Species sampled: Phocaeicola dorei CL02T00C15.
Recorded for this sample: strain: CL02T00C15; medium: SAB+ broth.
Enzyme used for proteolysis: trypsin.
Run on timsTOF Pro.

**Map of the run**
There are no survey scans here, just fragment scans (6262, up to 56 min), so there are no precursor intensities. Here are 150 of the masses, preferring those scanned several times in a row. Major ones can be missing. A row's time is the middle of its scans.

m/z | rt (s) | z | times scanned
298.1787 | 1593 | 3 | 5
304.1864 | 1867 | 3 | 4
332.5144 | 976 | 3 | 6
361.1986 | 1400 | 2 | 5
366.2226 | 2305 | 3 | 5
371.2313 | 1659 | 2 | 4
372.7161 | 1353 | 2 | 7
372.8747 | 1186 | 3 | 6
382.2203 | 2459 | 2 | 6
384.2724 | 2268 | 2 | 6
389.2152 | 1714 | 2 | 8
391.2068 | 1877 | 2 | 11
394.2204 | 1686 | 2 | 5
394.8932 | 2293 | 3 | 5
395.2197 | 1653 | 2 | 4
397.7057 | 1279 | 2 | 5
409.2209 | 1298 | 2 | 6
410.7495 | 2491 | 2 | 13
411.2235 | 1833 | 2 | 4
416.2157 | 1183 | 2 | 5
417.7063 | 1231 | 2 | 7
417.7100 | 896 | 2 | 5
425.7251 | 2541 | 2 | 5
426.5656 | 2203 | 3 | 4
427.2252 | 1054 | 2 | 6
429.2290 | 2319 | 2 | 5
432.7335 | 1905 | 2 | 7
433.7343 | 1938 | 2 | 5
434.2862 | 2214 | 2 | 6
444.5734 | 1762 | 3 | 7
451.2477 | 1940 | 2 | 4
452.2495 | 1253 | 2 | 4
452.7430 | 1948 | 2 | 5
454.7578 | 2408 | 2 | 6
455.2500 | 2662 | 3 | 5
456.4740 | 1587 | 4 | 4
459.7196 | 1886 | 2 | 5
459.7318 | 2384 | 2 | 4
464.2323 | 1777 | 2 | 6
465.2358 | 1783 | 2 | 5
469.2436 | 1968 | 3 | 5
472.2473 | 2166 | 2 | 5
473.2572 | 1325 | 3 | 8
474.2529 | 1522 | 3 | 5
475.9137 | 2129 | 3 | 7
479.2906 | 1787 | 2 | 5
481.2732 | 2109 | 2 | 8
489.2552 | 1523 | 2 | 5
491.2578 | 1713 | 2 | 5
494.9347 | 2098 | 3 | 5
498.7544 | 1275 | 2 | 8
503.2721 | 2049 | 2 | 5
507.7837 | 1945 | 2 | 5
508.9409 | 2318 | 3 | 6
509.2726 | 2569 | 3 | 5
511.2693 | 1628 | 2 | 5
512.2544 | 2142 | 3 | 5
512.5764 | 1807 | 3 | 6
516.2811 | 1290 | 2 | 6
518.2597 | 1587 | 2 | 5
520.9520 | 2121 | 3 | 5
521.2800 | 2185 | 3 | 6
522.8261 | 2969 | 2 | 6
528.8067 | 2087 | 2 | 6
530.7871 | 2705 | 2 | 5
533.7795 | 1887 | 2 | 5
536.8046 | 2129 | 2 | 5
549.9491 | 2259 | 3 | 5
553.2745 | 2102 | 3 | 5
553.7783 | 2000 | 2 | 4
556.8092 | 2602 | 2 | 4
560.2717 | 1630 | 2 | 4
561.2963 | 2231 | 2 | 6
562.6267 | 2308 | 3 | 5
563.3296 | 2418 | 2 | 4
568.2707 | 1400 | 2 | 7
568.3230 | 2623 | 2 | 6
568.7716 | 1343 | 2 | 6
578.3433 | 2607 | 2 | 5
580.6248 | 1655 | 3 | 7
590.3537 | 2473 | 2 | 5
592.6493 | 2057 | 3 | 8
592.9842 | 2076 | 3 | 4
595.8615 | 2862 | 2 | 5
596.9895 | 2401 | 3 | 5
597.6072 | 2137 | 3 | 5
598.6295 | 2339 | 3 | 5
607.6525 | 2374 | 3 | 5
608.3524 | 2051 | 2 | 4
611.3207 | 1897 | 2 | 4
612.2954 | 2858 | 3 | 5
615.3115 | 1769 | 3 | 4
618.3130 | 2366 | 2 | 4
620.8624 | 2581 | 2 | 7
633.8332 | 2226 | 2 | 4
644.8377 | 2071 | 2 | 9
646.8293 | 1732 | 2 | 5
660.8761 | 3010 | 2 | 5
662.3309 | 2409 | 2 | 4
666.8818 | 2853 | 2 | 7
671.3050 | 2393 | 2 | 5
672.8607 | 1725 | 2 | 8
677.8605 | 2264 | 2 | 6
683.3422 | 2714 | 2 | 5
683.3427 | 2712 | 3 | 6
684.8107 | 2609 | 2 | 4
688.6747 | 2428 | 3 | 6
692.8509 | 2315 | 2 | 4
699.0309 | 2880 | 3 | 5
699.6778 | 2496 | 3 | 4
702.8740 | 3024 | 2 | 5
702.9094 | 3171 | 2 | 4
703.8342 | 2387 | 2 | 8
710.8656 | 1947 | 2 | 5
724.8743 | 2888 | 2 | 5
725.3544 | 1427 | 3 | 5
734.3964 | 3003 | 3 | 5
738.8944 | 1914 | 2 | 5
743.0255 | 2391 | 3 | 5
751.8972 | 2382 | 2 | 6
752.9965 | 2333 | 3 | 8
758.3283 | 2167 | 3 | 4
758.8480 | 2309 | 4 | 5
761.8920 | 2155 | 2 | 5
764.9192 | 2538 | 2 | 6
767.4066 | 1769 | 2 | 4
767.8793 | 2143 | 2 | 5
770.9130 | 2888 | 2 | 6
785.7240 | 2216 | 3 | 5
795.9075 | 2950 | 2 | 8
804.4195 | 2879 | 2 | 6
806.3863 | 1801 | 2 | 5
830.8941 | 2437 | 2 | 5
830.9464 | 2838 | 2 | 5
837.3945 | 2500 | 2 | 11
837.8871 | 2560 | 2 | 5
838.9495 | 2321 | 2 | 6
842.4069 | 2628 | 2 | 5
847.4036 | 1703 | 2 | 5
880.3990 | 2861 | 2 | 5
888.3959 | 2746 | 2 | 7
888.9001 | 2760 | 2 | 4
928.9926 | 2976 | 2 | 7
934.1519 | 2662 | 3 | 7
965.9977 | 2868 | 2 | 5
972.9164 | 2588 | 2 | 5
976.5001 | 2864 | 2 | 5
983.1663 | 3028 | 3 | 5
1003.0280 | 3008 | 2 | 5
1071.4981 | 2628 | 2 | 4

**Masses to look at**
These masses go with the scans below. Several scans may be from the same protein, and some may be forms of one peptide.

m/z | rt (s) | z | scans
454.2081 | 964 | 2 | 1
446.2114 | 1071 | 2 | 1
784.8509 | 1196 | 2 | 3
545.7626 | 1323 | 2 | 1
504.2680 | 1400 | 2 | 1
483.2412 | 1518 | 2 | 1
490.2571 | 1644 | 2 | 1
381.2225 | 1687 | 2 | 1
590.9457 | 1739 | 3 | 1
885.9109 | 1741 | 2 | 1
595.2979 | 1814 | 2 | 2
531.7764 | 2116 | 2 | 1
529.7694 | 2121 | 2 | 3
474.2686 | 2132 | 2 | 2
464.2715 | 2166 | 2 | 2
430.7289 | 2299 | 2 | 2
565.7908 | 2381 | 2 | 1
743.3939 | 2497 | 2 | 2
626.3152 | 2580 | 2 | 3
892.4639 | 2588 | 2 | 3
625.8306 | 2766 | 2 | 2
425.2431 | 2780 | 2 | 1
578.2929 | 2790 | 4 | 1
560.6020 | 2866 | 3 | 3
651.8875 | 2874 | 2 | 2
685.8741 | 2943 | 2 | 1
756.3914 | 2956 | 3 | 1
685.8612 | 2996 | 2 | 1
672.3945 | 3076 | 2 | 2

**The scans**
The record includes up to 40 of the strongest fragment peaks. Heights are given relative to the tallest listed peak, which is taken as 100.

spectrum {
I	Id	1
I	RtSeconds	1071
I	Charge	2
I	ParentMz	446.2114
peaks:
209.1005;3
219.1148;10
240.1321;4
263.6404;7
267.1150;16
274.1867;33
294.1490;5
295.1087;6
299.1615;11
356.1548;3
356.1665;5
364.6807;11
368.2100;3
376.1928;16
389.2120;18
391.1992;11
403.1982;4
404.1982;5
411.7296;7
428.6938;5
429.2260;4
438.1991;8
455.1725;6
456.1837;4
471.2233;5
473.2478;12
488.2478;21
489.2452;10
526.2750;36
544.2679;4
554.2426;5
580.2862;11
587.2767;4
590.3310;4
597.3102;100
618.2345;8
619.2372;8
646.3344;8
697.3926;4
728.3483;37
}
Marked peaks: 263.6404 (y4²⁺), 267.1150 (a2), 274.1867 (y2), 295.1087 (b2), 299.1615 (y5²⁺), 356.1665 (y6-NH3²⁺), 364.6807 (y6²⁺), 389.2120 (y3), 455.1725 (int(MAHD)), 526.2750 (y4), 580.2862 (y5-NH3), 597.3102 (y5), 618.2345 (b5), 728.3483 (y6)
Best candidate: YMAHDVR
Estimated probability: 0.99
From: Fumarate hydratase class I (CE91St7_21190, A0A076IRW1)

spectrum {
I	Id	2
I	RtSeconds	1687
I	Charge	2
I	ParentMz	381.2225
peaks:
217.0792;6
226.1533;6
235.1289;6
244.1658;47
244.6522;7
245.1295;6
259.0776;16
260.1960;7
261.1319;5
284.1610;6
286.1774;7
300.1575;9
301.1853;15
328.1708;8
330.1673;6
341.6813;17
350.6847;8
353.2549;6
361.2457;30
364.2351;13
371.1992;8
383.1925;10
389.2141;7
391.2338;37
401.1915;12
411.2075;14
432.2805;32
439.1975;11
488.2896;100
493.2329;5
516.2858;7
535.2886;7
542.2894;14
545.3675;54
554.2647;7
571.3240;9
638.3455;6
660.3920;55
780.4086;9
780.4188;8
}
Marked peaks: 217.0792 (b2), 260.1960 (y2), 286.1774 (int(LAT)), 300.1575 (int(DLA)), 330.1673 (b3), 361.2457 (y3), 383.1925 (b4-H2O), 432.2805 (y4), 545.3675 (y5), 660.3920 (y6)
Best candidate: TDLATLK
Estimated probability: 0.98
From: DUF2156 domain-containing protein (QNN11_22540, A0AA95HT31)

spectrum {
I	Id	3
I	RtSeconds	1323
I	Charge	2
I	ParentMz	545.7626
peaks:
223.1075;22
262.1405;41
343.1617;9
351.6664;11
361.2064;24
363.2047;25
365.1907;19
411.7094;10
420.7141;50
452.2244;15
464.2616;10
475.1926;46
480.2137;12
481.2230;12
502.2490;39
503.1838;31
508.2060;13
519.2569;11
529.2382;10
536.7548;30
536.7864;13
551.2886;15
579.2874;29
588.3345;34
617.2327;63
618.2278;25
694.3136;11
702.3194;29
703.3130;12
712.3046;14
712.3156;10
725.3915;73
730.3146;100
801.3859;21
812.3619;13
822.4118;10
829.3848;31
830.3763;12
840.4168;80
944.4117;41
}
Marked peaks: 223.1075 (a2), 262.1405 (y2), 361.2064 (y3), 363.2047 (y6²⁺), 365.1907 (int(HNL)), 411.7094 (y7-H2O²⁺), 420.7141 (y7²⁺), 464.2616 (int(HNLV)), 475.1926 (a4), 502.2490 (y8²⁺), 503.1838 (b4), 536.7548 (p-H2O²⁺), 588.3345 (y5), 617.2327 (b5), 702.3194 (a6), 712.3046 (b6-H2O), 725.3915 (y6), 730.3146 (b6), 801.3859 (a7), 812.3619 (b7-NH3), 822.4118 (y7-H2O), 829.3848 (b7), 840.4168 (y7), 944.4117 (b8)
Best candidate: SYDHNLVDK
Estimated probability: 0.99
From: Small ribosomal subunit protein uS10 (rpsJ, A0A076J376)

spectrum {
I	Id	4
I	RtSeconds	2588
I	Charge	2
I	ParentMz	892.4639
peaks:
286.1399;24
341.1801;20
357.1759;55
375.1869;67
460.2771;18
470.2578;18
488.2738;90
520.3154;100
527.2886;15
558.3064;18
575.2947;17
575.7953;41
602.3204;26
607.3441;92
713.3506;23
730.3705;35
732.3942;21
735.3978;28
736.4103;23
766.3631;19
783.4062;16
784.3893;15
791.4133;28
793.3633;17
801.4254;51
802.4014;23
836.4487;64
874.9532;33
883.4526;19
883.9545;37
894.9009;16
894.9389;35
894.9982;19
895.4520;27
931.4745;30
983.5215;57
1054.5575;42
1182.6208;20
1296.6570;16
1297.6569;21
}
Marked peaks: 286.1399 (b3-H2O), 357.1759 (b4-H2O), 375.1869 (b4), 460.2771 (a5), 470.2578 (b5-H2O), 488.2738 (b5), 520.3154 (y4), 602.3204 (b6), 607.3441 (y5), 713.3506 (b7-NH3), 730.3705 (b7), 732.3942 (y13-NH3²⁺), 735.3978 (y6), 783.4062 (b8-H2O), 784.3893 (b8-NH3), 791.4133 (y14²⁺), 801.4254 (b8), 836.4487 (y7), 883.4526 (p-H2O²⁺), 883.9545 (p-NH3²⁺), 983.5215 (y8), 1054.5575 (y9), 1182.6208 (y10), 1296.6570 (y11), 1297.6569 (y11 13C)
Best candidate: TTTAINQAFTQSPYLK
Estimated probability: 0.99
From: DUF4136 domain-containing protein (GKD17_04660, A0A858XJM5)

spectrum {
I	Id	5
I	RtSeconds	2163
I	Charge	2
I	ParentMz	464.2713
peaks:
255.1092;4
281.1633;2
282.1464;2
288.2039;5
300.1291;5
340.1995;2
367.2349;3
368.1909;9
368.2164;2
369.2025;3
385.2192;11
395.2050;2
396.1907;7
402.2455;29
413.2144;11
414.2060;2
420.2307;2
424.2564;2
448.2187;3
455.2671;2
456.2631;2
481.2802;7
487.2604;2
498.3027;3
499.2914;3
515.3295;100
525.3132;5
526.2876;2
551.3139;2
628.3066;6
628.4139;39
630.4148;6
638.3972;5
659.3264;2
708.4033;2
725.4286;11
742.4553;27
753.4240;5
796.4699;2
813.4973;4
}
Marked peaks: 288.2039 (y2), 300.1291 (b4), 385.2192 (y3-NH3), 395.2050 (b5-H2O), 396.1907 (b5-NH3), 402.2455 (y3), 413.2144 (b5), 455.2671 (p-H2O²⁺), 498.3027 (y4-NH3), 515.3295 (y4), 628.4139 (y5), 725.4286 (y6-NH3), 742.4553 (y6), 753.4240 (b8), 796.4699 (y7-NH3), 813.4973 (y7)
Best candidate: GGANIINLR
Estimated probability: 0.99
From: Malate dehydrogenase (CE91St7_05590, A0A076ITJ0)

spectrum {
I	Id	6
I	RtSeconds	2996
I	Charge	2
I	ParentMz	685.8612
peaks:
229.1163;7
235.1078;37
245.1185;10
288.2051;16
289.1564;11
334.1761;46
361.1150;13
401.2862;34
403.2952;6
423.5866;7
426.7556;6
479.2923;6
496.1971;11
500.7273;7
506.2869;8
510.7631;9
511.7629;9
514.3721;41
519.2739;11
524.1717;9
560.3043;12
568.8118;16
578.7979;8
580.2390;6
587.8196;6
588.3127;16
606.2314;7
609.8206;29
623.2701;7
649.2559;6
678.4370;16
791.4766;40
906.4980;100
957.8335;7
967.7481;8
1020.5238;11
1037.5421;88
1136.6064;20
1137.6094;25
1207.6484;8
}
Marked peaks: 235.1078 (b2), 288.2051 (y2), 334.1761 (b3), 361.1150 (int(MDN)), 401.2862 (y3), 510.7631 (y8-NH3²⁺), 514.3721 (y4), 519.2739 (y8²⁺), 560.3043 (y9-NH3²⁺), 568.8118 (y9²⁺), 580.2390 (b5), 791.4766 (y6), 906.4980 (y7), 1020.5238 (y8-NH3), 1037.5421 (y8), 1136.6064 (y9), 1137.6094 (y9 13C), 1207.6484 (y10)
Best candidate: YAVMDNYLLLR
Estimated probability: 0.99
From: DUF2156 domain-containing protein (QNN11_22540, A0AA95HT31)

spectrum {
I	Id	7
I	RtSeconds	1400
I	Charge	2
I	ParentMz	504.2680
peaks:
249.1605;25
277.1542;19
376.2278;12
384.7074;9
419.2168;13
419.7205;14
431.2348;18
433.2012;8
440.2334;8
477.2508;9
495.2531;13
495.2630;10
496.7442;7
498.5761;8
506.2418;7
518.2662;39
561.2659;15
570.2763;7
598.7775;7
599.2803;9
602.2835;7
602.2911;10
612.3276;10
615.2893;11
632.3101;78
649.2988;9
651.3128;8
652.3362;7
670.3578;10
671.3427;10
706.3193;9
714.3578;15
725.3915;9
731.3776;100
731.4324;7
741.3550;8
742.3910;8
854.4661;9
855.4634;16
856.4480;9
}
Marked peaks: 249.1605 (a2), 277.1542 (b2), 431.2348 (y5), 495.2630 (p-H2O²⁺), 518.2662 (y6), 615.2893 (y7-NH3), 632.3101 (y7), 714.3578 (y8-NH3), 731.3776 (y8)
Best candidate: YIVNSGGAAR
Estimated probability: 0.90
From: Malate dehydrogenase (CE91St7_05590, A0A076ITJ0)

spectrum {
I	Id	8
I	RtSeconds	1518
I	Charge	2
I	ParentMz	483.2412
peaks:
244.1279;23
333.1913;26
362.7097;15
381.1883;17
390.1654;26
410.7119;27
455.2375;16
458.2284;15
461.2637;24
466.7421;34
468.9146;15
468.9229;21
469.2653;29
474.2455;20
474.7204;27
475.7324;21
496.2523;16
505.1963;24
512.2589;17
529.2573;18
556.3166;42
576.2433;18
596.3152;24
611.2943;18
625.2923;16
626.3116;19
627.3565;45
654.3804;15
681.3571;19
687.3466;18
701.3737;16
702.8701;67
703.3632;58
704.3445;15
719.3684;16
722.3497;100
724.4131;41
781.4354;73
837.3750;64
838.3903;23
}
Marked peaks: 244.1279 (b2), 333.1913 (y2), 390.1654 (int(PEY)), 474.7204 (p-NH3²⁺), 496.2523 (y3), 576.2433 (int(PEYW)), 625.2923 (y4), 704.3445 (y5-H2O), 722.3497 (y5), 837.3750 (y6)
Best candidate: KDPEYWK
Estimated probability: 0.98
From: DUF4136 domain-containing protein (GKD17_04660, A0A858XJM5)

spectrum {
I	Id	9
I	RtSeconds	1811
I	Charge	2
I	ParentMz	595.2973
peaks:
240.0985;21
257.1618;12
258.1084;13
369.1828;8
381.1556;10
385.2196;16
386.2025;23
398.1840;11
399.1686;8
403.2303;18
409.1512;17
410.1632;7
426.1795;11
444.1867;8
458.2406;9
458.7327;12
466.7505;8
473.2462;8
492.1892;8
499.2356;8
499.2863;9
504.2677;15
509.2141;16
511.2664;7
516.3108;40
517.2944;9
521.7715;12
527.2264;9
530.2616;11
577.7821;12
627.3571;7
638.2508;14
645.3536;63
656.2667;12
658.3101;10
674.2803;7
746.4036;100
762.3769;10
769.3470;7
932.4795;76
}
Marked peaks: 240.0985 (b2-H2O), 257.1618 (y2-H2O), 258.1084 (b2), 385.2196 (y3-H2O), 386.2025 (y3-NH3), 403.2303 (y3), 426.1795 (b3-H2O), 444.1867 (b3), 458.2406 (y7-NH3²⁺), 466.7505 (y7²⁺), 499.2863 (y4-NH3), 516.3108 (y4), 521.7715 (y8-H2O²⁺), 527.2264 (b4-H2O), 530.2616 (int(WTEI)), 627.3571 (y5-H2O), 645.3536 (y5), 656.2667 (b5-H2O), 674.2803 (b5), 746.4036 (y6), 769.3470 (b6-H2O), 932.4795 (y7)
Best candidate: EQWTEIQQK
Estimated probability: 0.99
From: Malate dehydrogenase (CE91St7_05590, A0A076ITJ0)

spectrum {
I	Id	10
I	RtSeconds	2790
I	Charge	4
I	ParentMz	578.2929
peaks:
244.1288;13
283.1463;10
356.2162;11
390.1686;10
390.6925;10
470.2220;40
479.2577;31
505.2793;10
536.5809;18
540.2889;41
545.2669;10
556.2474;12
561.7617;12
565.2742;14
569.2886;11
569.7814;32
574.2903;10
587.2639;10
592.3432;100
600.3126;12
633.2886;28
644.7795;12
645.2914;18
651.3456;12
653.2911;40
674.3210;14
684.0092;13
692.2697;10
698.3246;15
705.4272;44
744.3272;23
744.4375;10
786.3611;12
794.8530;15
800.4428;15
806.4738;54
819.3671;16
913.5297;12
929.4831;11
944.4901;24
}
Marked peaks: 244.1288 (b2), 470.2220 (b4), 479.2577 (y4), 587.2639 (b9-H2O²⁺), 592.3432 (y5), 633.2886 (b5), 644.7795 (b10-NH3²⁺), 653.2911 (b10²⁺), 705.4272 (y6), 744.3272 (b12-NH3²⁺), 794.8530 (b13-NH3²⁺), 806.4738 (y7), 819.3671 (b6)
Best candidate: KDPEYWKDENAQTIINAFK
Estimated probability: 0.99
From: DUF4136 domain-containing protein (GKD17_04660, A0A858XJM5)

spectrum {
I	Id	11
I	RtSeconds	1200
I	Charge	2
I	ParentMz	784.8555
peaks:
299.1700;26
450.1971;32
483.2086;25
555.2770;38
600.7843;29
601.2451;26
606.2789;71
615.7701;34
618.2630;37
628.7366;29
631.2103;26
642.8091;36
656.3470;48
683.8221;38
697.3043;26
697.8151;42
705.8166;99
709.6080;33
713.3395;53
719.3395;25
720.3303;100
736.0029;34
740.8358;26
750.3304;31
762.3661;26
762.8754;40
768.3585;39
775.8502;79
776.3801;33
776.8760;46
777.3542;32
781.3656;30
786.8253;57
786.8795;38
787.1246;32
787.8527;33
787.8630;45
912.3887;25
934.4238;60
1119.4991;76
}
Marked peaks: 450.1971 (b4), 606.2789 (y5), 615.7701 (y11-NH3²⁺), 697.3043 (y12-NH3²⁺), 705.8166 (y12²⁺), 720.3303 (y6), 775.8502 (p-H2O²⁺), 934.4238 (y8), 1119.4991 (y10)
Best candidate: GTYQGQDVNNTTDR
Estimated probability: 0.90
From: Radical SAM protein (CE91St7_13370, A0A076INK8)

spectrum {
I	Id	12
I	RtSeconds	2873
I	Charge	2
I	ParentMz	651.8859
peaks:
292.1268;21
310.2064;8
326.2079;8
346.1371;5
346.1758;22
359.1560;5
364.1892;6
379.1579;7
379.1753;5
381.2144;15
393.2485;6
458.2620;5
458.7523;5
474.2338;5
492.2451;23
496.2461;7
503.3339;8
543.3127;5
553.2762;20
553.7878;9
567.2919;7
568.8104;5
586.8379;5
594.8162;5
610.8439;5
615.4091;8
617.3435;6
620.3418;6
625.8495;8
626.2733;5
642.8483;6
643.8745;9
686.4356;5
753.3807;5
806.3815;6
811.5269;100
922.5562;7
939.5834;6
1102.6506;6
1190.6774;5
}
Marked peaks: 292.1268 (int(YQ)), 346.1758 (b3-H2O), 364.1892 (b3), 379.1579 (int(SYQ)), 474.2338 (b4-H2O), 492.2451 (b4), 543.3127 (y9-NH3²⁺), 586.8379 (y10-NH3²⁺), 615.4091 (y5), 811.5269 (y7), 922.5562 (y8-NH3), 939.5834 (y8), 1102.6506 (y9)
Best candidate: LSYQPVILLEK
Estimated probability: 0.90
From: DUF2156 domain-containing protein (QNN11_22540, A0AA95HT31)

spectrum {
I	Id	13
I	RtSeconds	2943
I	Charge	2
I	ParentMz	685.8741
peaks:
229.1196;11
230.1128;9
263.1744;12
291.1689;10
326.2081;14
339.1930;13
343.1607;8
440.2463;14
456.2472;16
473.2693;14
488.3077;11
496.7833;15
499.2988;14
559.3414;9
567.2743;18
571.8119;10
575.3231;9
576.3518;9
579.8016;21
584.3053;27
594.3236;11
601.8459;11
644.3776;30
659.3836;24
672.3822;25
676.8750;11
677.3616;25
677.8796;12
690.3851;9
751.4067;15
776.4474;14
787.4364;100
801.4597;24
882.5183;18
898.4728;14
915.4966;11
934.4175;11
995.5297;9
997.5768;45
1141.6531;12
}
Marked peaks: 229.1196 (b2), 343.1607 (int(DLN)), 456.2472 (b4), 488.3077 (y4), 559.3414 (y5), 567.2743 (b5-NH3), 571.8119 (y10²⁺), 584.3053 (b5), 672.3822 (y6-H2O), 676.8750 (p-H2O²⁺), 677.3616 (p-NH3²⁺), 690.3851 (y6), 787.4364 (y7), 898.4728 (y8-NH3), 915.4966 (y8)
Best candidate: IDLNQPMADILK
Estimated probability: 0.99
From: Fumarate hydratase class I (CE91St7_21190, A0A076IRW1)

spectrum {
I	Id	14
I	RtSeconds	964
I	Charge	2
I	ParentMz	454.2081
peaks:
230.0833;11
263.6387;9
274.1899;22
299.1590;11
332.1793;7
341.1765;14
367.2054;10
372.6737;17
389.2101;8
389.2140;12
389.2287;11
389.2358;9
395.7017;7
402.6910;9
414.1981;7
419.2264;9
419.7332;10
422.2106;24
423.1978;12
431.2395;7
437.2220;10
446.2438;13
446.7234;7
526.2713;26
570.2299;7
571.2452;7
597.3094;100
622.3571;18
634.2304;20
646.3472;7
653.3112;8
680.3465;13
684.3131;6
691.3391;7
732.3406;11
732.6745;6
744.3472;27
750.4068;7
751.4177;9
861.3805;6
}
Against scan 1, the neutral mass is about 15.99 Da heavier. Shared peaks include that scan's y2, y3, y4, y4²⁺, y5 and y5²⁺. Shifted by that mass, divided by the ion's charge: that scan's b5 to 634.2304, y6 to 744.3472, y6²⁺ to 372.6737.
Marked peaks: 263.6387 (y4²⁺), 274.1899 (y2), 299.1590 (y5²⁺), 372.6737 (y6²⁺), 389.2140 (y3), 422.2106 (p-CH4SO²⁺), 423.1978 (int(AHDV)), 526.2713 (y4), 570.2299 (b5-CH4SO), 597.3094 (y5), 634.2304 (b5), 680.3465 (y6-CH4SO), 744.3472 (y6)
Best candidate: YM(+15.99)AHDVR
Estimated probability: 0.99
From: Fumarate hydratase class I (CE91St7_21190, A0A076IRW1)

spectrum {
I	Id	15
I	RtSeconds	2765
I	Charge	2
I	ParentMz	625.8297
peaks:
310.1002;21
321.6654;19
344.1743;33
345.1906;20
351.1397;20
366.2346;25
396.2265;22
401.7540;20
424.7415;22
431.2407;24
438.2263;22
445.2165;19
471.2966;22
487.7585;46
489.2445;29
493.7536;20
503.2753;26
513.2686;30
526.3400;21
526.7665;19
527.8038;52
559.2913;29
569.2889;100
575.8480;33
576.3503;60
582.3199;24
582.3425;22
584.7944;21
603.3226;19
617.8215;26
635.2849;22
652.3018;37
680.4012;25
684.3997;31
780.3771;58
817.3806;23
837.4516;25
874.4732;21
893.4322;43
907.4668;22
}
Marked peaks: 438.2263 (y7-H2O²⁺), 471.2966 (b4), 489.2445 (y4), 569.2889 (y9²⁺), 582.3199 (b5-NH3), 635.2849 (y5-NH3), 652.3018 (y5), 780.3771 (y6), 893.4322 (y7)
Best candidate: LPFLQYAENR
Estimated probability: 0.99
From: M3 family peptidase (DWW04_09850, A0A412ZCF1)

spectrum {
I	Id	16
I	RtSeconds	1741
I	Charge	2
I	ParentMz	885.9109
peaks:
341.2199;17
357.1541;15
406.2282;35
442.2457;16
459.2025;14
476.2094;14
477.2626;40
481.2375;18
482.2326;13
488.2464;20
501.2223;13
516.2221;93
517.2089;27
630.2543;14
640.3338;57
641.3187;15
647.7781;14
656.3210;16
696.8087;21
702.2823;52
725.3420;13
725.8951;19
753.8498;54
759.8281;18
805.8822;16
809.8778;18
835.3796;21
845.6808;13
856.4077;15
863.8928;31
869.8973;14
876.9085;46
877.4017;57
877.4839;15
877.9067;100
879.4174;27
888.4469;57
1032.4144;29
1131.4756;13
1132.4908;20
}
Marked peaks: 406.2282 (y4), 477.2626 (y5), 516.2221 (b5), 640.3338 (y6), 647.7781 (b12²⁺), 702.2823 (b7), 725.3420 (y14²⁺), 753.8498 (y15²⁺), 835.3796 (y16²⁺), 876.9085 (p-H2O²⁺), 877.4017 (p-NH3²⁺), 877.9067 (p-NH3²⁺ 13C), 1032.4144 (b10), 1131.4756 (b11)
Best candidate: TYGGHGEQMAVYASTAK
Estimated probability: 0.99
From: Malate dehydrogenase (CE91St7_05590, A0A076ITJ0)

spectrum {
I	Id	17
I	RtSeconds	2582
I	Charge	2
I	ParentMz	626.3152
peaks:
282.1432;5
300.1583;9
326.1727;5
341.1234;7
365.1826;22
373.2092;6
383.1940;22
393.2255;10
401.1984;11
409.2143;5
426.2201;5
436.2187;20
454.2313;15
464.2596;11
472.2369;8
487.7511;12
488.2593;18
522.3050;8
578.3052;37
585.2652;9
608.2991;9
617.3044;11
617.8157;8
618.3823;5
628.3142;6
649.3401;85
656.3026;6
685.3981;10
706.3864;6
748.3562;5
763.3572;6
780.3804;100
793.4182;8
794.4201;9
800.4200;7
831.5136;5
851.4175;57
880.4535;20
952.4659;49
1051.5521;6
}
Marked peaks: 282.1432 (b3-H2O), 300.1583 (b3), 373.2092 (a4), 383.1940 (b4-H2O), 393.2255 (y3), 401.1984 (b4), 426.2201 (y8²⁺), 454.2313 (b5-H2O), 464.2596 (y4), 472.2369 (b5), 578.3052 (y5), 585.2652 (b6-H2O), 617.3044 (p-H2O²⁺), 649.3401 (y6), 656.3026 (b7-H2O), 763.3572 (y7-NH3), 780.3804 (y7), 851.4175 (y8), 952.4659 (y9)
Best candidate: EGLTAMANAAFR
Estimated probability: 0.99
From: Fumarate hydratase class I (CE91St7_21190, A0A076IRW1)

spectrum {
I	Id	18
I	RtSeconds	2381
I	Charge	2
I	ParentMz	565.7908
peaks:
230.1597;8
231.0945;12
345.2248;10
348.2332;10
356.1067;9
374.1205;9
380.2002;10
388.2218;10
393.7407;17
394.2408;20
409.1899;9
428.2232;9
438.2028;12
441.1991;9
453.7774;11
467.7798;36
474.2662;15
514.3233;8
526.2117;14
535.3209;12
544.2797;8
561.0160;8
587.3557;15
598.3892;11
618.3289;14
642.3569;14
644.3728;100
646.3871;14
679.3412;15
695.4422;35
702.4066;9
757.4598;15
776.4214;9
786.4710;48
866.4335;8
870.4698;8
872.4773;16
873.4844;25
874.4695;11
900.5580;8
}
Marked peaks: 231.0945 (a2), 345.2248 (y3), 356.1067 (b3-H2O), 374.1205 (b3), 474.2662 (y4), 526.2117 (b5-H2O), 587.3557 (y5), 644.3728 (y6), 757.4598 (y7), 872.4773 (y8)
Best candidate: EEDLGLEGLR
Estimated probability: 0.99
From: DUF2156 domain-containing protein (QNN11_22540, A0AA95HT31)

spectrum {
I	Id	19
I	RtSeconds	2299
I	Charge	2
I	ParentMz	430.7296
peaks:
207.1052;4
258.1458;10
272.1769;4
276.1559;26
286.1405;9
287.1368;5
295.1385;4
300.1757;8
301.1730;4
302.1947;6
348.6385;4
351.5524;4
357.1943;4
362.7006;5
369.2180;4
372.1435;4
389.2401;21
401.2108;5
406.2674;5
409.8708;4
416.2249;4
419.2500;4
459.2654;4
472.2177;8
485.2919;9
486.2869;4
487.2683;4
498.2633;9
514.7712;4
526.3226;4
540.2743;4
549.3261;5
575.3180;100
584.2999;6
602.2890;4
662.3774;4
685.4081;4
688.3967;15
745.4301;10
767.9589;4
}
Marked peaks: 258.1458 (a3), 276.1559 (y2), 286.1405 (b3), 357.1943 (int(GIW)), 389.2401 (y3), 472.2177 (b4), 575.3180 (y4), 688.3967 (y5), 745.4301 (y6)
Best candidate: DGIWIEK
Estimated probability: 0.99
From: Fumarate hydratase class I (CE91St7_21190, A0A076IRW1)

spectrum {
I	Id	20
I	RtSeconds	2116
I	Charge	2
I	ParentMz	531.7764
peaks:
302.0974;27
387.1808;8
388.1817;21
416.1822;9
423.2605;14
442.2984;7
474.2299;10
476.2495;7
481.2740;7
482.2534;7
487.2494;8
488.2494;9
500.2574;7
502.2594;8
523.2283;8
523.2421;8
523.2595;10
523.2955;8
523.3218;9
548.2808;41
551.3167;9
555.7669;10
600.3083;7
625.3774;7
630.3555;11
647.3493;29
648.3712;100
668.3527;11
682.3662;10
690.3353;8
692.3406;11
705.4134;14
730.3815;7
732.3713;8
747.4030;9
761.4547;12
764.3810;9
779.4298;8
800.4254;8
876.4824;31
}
Marked peaks: 302.0974 (b3), 423.2605 (y3), 523.2595 (p-NH3²⁺), 551.3167 (y4), 648.3712 (y5), 761.4547 (y6), 876.4824 (y7)
Best candidate: GEDLPQYIK
Estimated probability: 0.99
From: Fumarate hydratase class I (CE91St7_21190, A0A076IRW1)

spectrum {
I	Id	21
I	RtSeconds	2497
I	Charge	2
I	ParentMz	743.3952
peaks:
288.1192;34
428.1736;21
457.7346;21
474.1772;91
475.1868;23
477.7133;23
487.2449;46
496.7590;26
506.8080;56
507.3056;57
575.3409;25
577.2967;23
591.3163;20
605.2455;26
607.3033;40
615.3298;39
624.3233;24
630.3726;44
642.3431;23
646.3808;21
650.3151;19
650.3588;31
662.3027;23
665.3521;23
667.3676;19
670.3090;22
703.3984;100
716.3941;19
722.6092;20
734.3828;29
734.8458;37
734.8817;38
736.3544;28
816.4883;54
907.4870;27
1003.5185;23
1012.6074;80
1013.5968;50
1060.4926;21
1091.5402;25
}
Marked peaks: 288.1192 (b3), 474.1772 (b5), 506.8080 (y10²⁺), 507.3056 (y10²⁺ 13C), 575.3409 (y5), 591.3163 (y12-NH3²⁺), 646.3808 (y6), 650.3588 (y13²⁺), 670.3090 (b7), 703.3984 (y7), 734.3828 (p-H2O²⁺), 734.8817 (p-NH3²⁺), 816.4883 (y8), 1012.6074 (y10)
Best candidate: DATGEPVIGASVLEK
Estimated probability: 0.99
From: TonB-dependent receptor (E1I98_13325, A0A4R4GM42)

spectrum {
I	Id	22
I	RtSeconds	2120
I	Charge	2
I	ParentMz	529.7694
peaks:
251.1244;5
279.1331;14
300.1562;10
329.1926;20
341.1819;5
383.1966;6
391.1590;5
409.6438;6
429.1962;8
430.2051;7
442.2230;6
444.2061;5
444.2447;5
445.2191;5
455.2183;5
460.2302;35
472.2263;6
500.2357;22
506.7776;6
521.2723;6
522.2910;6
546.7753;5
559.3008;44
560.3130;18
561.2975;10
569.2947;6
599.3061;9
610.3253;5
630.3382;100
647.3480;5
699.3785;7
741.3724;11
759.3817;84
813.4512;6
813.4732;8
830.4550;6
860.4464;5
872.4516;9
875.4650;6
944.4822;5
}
Marked peaks: 300.1562 (b3), 329.1926 (y3), 429.1962 (b4), 442.2230 (y4-H2O), 460.2302 (y4), 500.2357 (b5), 559.3008 (y5), 599.3061 (b6), 630.3382 (y6), 741.3724 (y7-H2O), 759.3817 (y7), 872.4516 (y8)
Best candidate: ADIEAVMPGR
Estimated probability: 0.99
From: DUF2156 domain-containing protein (QNN11_22540, A0AA95HT31)

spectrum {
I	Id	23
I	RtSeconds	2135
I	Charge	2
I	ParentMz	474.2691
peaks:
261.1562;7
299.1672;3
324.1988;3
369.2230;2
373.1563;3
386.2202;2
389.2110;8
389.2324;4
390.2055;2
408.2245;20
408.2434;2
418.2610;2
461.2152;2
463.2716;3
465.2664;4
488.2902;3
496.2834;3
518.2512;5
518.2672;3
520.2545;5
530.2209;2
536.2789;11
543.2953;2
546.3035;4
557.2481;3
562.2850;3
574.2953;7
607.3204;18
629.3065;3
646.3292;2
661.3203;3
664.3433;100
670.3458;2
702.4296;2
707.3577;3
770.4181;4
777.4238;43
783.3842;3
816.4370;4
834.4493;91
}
Marked peaks: 261.1562 (y3), 389.2110 (y8²⁺), 408.2245 (y4), 465.2664 (p-H2O²⁺), 536.2789 (y5), 607.3204 (y6), 664.3433 (y7), 777.4238 (y8), 834.4493 (y9)
Best candidate: IGLGAQFGGK
Estimated probability: 0.99
From: Fumarate hydratase class I (CE91St7_21190, A0A076IRW1)

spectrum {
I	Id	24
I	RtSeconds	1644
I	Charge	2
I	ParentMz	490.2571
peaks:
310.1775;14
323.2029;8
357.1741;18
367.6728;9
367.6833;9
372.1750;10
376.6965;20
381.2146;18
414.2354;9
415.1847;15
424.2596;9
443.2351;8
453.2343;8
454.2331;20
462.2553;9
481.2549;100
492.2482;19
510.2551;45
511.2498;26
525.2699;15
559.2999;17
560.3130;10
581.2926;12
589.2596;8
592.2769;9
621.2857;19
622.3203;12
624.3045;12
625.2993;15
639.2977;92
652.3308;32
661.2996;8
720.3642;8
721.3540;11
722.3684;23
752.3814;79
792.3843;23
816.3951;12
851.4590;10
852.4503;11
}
Marked peaks: 310.1775 (y2), 323.2029 (b3-H2O), 367.6833 (y6-H2O²⁺), 372.1750 (int(LEE)), 376.6965 (y6²⁺), 381.2146 (y3), 453.2343 (b4-NH3), 481.2549 (p-H2O²⁺), 492.2482 (y4-H2O), 510.2551 (y4), 581.2926 (b5-H2O), 621.2857 (y5-H2O), 639.2977 (y5), 652.3308 (b6-H2O), 752.3814 (y6), 851.4590 (y7)
Best candidate: QVLEEAYK
Estimated probability: 0.99
From: Fumarate hydratase class I (CE91St7_21190, A0A076IRW1)

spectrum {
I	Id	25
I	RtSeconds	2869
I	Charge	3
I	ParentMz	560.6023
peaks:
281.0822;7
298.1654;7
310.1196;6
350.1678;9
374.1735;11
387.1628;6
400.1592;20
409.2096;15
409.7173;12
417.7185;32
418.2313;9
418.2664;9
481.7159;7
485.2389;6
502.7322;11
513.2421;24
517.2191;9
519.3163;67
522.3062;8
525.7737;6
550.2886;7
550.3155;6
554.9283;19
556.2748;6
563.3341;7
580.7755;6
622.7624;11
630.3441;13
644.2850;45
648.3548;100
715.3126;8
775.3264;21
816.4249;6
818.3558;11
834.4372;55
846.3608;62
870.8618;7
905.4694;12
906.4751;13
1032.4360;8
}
Marked peaks: 387.1628 (int(AWE)), 400.1592 (b3), 409.2096 (y7-NH3²⁺), 417.7185 (y7²⁺), 418.2664 (y4), 513.2421 (b4), 519.3163 (y5), 554.9283 (p-NH3³⁺), 622.7624 (b10-H2O²⁺), 630.3441 (y6-H2O), 644.2850 (b5), 648.3548 (y6), 775.3264 (b6), 816.4249 (y7-H2O), 834.4372 (y7), 846.3608 (b7), 905.4694 (y8), 906.4751 (y8 13C), 1032.4360 (b8)
Best candidate: FDHIMMAWETSIAK
Estimated probability: 0.99
From: Malate dehydrogenase (CE91St7_05590, A0A076ITJ0)

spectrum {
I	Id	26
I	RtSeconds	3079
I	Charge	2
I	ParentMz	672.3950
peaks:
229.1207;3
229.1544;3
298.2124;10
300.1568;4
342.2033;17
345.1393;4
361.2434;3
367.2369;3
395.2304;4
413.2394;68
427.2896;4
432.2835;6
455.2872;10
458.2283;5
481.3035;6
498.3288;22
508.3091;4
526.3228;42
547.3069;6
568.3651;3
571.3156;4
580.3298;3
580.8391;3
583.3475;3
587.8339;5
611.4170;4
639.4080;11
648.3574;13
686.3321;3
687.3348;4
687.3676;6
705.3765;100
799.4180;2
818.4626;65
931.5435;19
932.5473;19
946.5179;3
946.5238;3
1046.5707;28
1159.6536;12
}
Marked peaks: 298.2124 (b3), 300.1568 (int(DAL)), 342.2033 (int(LLD)), 345.1393 (int(GTDA)), 361.2434 (y3), 395.2304 (b4-H2O), 413.2394 (b4), 432.2835 (y4), 455.2872 (int(LLDI)), 498.3288 (a5), 508.3091 (b5-H2O), 526.3228 (b5), 547.3069 (y5), 580.3298 (y11²⁺), 639.4080 (b6), 648.3574 (y6), 687.3676 (y7-H2O), 705.3765 (y7), 818.4626 (y8), 931.5435 (y9), 932.5473 (y9 13C), 1046.5707 (y10), 1159.6536 (y11)
Best candidate: ALLDIIGTDALTK
Estimated probability: 0.99
From: Malate dehydrogenase (CE91St7_05590, A0A076ITJ0)

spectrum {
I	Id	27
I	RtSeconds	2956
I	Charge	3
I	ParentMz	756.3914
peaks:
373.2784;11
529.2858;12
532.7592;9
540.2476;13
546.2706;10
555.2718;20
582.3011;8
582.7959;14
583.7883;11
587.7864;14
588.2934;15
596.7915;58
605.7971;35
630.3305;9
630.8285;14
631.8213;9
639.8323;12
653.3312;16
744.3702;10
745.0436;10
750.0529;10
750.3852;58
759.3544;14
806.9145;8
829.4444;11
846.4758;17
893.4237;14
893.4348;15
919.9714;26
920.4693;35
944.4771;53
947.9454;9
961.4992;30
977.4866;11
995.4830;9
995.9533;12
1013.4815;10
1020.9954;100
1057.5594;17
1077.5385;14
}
Marked peaks: 750.3852 (p-H2O³⁺), 806.9145 (y14²⁺), 919.9714 (y16²⁺), 920.4693 (y16²⁺ 13C), 977.4866 (y17²⁺), 1020.9954 (y18²⁺), 1077.5385 (y19²⁺)
Best candidate: ILSDPEASDNDKYVALTFLR
Estimated probability: 0.90
From: Fumarate hydratase class I (CE91St7_21190, A0A076IRW1)

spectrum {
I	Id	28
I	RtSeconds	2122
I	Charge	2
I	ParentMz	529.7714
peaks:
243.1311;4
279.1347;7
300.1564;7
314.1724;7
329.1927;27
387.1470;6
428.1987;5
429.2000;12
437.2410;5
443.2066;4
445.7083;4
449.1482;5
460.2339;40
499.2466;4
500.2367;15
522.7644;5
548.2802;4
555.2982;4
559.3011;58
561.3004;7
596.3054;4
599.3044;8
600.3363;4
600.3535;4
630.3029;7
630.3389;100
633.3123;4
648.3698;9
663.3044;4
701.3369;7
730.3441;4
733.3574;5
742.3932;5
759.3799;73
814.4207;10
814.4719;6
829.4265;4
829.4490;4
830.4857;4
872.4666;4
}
The same precursor as scan 22 and at about the same time. Recurring here: scan 22's b5, b6, y3, y4, y5, y6, y7 and y8.
Marked peaks: 300.1564 (b3), 314.1724 (int(IEA)), 329.1927 (y3), 429.2000 (b4), 443.2066 (y4-NH3), 460.2339 (y4), 500.2367 (b5), 559.3011 (y5), 599.3044 (b6), 630.3389 (y6), 730.3441 (b7), 759.3799 (y7), 872.4666 (y8)
Best candidate: ADIEAVMPGR
Estimated probability: 0.99
From: DUF2156 domain-containing protein (QNN11_22540, A0AA95HT31)

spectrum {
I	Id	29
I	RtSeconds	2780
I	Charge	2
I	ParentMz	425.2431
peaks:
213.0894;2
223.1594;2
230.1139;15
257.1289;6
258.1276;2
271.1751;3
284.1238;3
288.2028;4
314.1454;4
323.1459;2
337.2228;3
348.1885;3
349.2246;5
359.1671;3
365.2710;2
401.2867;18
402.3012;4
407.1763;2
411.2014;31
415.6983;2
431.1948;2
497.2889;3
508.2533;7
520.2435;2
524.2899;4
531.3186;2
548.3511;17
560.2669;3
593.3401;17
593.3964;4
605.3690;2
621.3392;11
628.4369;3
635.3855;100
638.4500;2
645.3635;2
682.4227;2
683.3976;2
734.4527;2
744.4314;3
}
Marked peaks: 271.1751 (y2-NH3), 284.1238 (b3-H2O), 288.2028 (y2), 348.1885 (int(SFL)), 401.2867 (y3), 431.1948 (b4-H2O), 548.3511 (y4), 635.3855 (y5), 734.4527 (y6)
Best candidate: DVSFLLR
Estimated probability: 0.99
From: Fumarate hydratase class I (CE91St7_21190, A0A076IRW1)

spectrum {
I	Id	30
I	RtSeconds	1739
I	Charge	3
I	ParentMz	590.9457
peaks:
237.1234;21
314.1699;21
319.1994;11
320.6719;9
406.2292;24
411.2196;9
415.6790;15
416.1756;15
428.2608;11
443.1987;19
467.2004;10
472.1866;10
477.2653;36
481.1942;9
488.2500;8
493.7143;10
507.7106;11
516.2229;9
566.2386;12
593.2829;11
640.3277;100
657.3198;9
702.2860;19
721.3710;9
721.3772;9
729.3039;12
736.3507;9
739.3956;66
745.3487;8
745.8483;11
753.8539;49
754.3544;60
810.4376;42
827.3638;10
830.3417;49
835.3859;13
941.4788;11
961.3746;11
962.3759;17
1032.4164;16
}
The same neutral mass as scan 16, in a different charge state and at about the same time. The peaks in common include scan 16's b5, b7, b10, y4, y5, y6, y15²⁺ and y16²⁺.
Marked peaks: 237.1234 (a2), 319.1994 (y3), 320.6719 (y6²⁺), 406.2292 (y4), 415.6790 (b8²⁺), 472.1866 (b9-H2O²⁺), 477.2653 (y5), 481.1942 (b9²⁺), 507.7106 (b10-H2O²⁺), 516.2229 (b5), 566.2386 (b11²⁺), 640.3277 (y6), 702.2860 (b7), 721.3772 (y7-H2O), 739.3956 (y7), 745.3487 (y15-NH3²⁺), 745.8483 (y15-NH3²⁺ 13C), 753.8539 (y15²⁺), 754.3544 (y15²⁺ 13C), 810.4376 (y8), 830.3417 (b8), 835.3859 (y16²⁺), 941.4788 (y9), 961.3746 (b9), 1032.4164 (b10)
Best candidate: TYGGHGEQMAVYASTAK
Estimated probability: 0.99
From: Malate dehydrogenase (CE91St7_05590, A0A076ITJ0)

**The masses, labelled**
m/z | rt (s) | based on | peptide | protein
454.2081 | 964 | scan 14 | YM(+15.99)AHDVR | Fumarate hydratase class I (A0A076IRW1)
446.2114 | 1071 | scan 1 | YMAHDVR | Fumarate hydratase class I (A0A076IRW1)
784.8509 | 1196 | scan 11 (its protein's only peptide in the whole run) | GTYQGQDVNNTTDR | Radical SAM protein (A0A076INK8) (rests on one peptide)
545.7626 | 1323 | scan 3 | SYDHNLVDK | rpsJ
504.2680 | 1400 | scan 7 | YIVNSGGAAR | Malate dehydrogenase (A0A076ITJ0)
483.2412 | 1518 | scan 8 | KDPEYWK | DUF4136 domain-containing protein (A0A858XJM5)
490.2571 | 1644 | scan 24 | QVLEEAYK | Fumarate hydratase class I (A0A076IRW1)
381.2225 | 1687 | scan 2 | TDLATLK | DUF2156 domain-containing protein (A0AA95HT31)
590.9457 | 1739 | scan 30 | TYGGHGEQMAVYASTAK | Malate dehydrogenase (A0A076ITJ0)
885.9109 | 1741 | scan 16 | TYGGHGEQMAVYASTAK | Malate dehydrogenase (A0A076ITJ0)
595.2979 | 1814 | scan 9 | EQWTEIQQK | Malate dehydrogenase (A0A076ITJ0)
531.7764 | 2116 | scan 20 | GEDLPQYIK | Fumarate hydratase class I (A0A076IRW1)
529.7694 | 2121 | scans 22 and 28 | ADIEAVMPGR | DUF2156 domain-containing protein (A0AA95HT31)
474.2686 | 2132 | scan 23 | IGLGAQFGGK | Fumarate hydratase class I (A0A076IRW1)
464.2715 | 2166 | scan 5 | GGANIINLR | Malate dehydrogenase (A0A076ITJ0)
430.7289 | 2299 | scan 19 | DGIWIEK | Fumarate hydratase class I (A0A076IRW1)
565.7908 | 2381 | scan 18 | EEDLGLEGLR | DUF2156 domain-containing protein (A0AA95HT31)
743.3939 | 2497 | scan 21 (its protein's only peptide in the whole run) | DATGEPVIGASVLEK | TonB-dependent receptor (A0A4R4GM42) (rests on one peptide)
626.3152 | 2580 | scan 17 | EGLTAMANAAFR | Fumarate hydratase class I (A0A076IRW1)
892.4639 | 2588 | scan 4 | TTTAINQAFTQSPYLK | DUF4136 domain-containing protein (A0A858XJM5)
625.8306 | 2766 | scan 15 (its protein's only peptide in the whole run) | LPFLQYAENR | M3 family peptidase (A0A412ZCF1) (rests on one peptide)
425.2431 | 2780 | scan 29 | DVSFLLR | Fumarate hydratase class I (A0A076IRW1)
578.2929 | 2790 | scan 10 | KDPEYWKDENAQTIINAFK | DUF4136 domain-containing protein (A0A858XJM5)
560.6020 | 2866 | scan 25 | FDHIMMAWETSIAK | Malate dehydrogenase (A0A076ITJ0)
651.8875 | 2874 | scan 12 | LSYQPVILLEK | DUF2156 domain-containing protein (A0AA95HT31)
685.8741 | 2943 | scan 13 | IDLNQPMADILK | Fumarate hydratase class I (A0A076IRW1)
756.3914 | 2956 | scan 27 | ILSDPEASDNDKYVALTFLR | Fumarate hydratase class I (A0A076IRW1)
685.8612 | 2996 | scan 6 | YAVMDNYLLLR | DUF2156 domain-containing protein (A0AA95HT31)
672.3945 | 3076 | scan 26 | ALLDIIGTDALTK | Malate dehydrogenase (A0A076ITJ0)

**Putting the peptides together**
- Scans 1, 13, 14, 17, 19, 20, 23, 24, 27 and 29: 9 peptides of Fumarate hydratase class I (CE91St7_21190, A0A076IRW1). These scans cover residues 45-63, 73-92, 275-299, 331-337, 361-372 and 407-415 of its 547 residues.
- Scans 2, 6, 12, 18, 22 and 28: 5 peptides of DUF2156 domain-containing protein (QNN11_22540, A0AA95HT31). These scans cover residues 45-55, 102-111, 128-134, 267-276 and 280-290 of its 300 residues.
- Scans 4, 8 and 10: 3 peptides of DUF4136 domain-containing protein (GKD17_04660, A0A858XJM5). These scans cover residues 61-79 and 196-211 of its 212 residues.
- Scans 5, 7, 9, 16, 25, 26 and 30: 6 peptides of Malate dehydrogenase (CE91St7_05590, A0A076ITJ0). These scans cover residues 77-86, 176-192, 197-218, 222-230 and 268-281 of its 333 residues.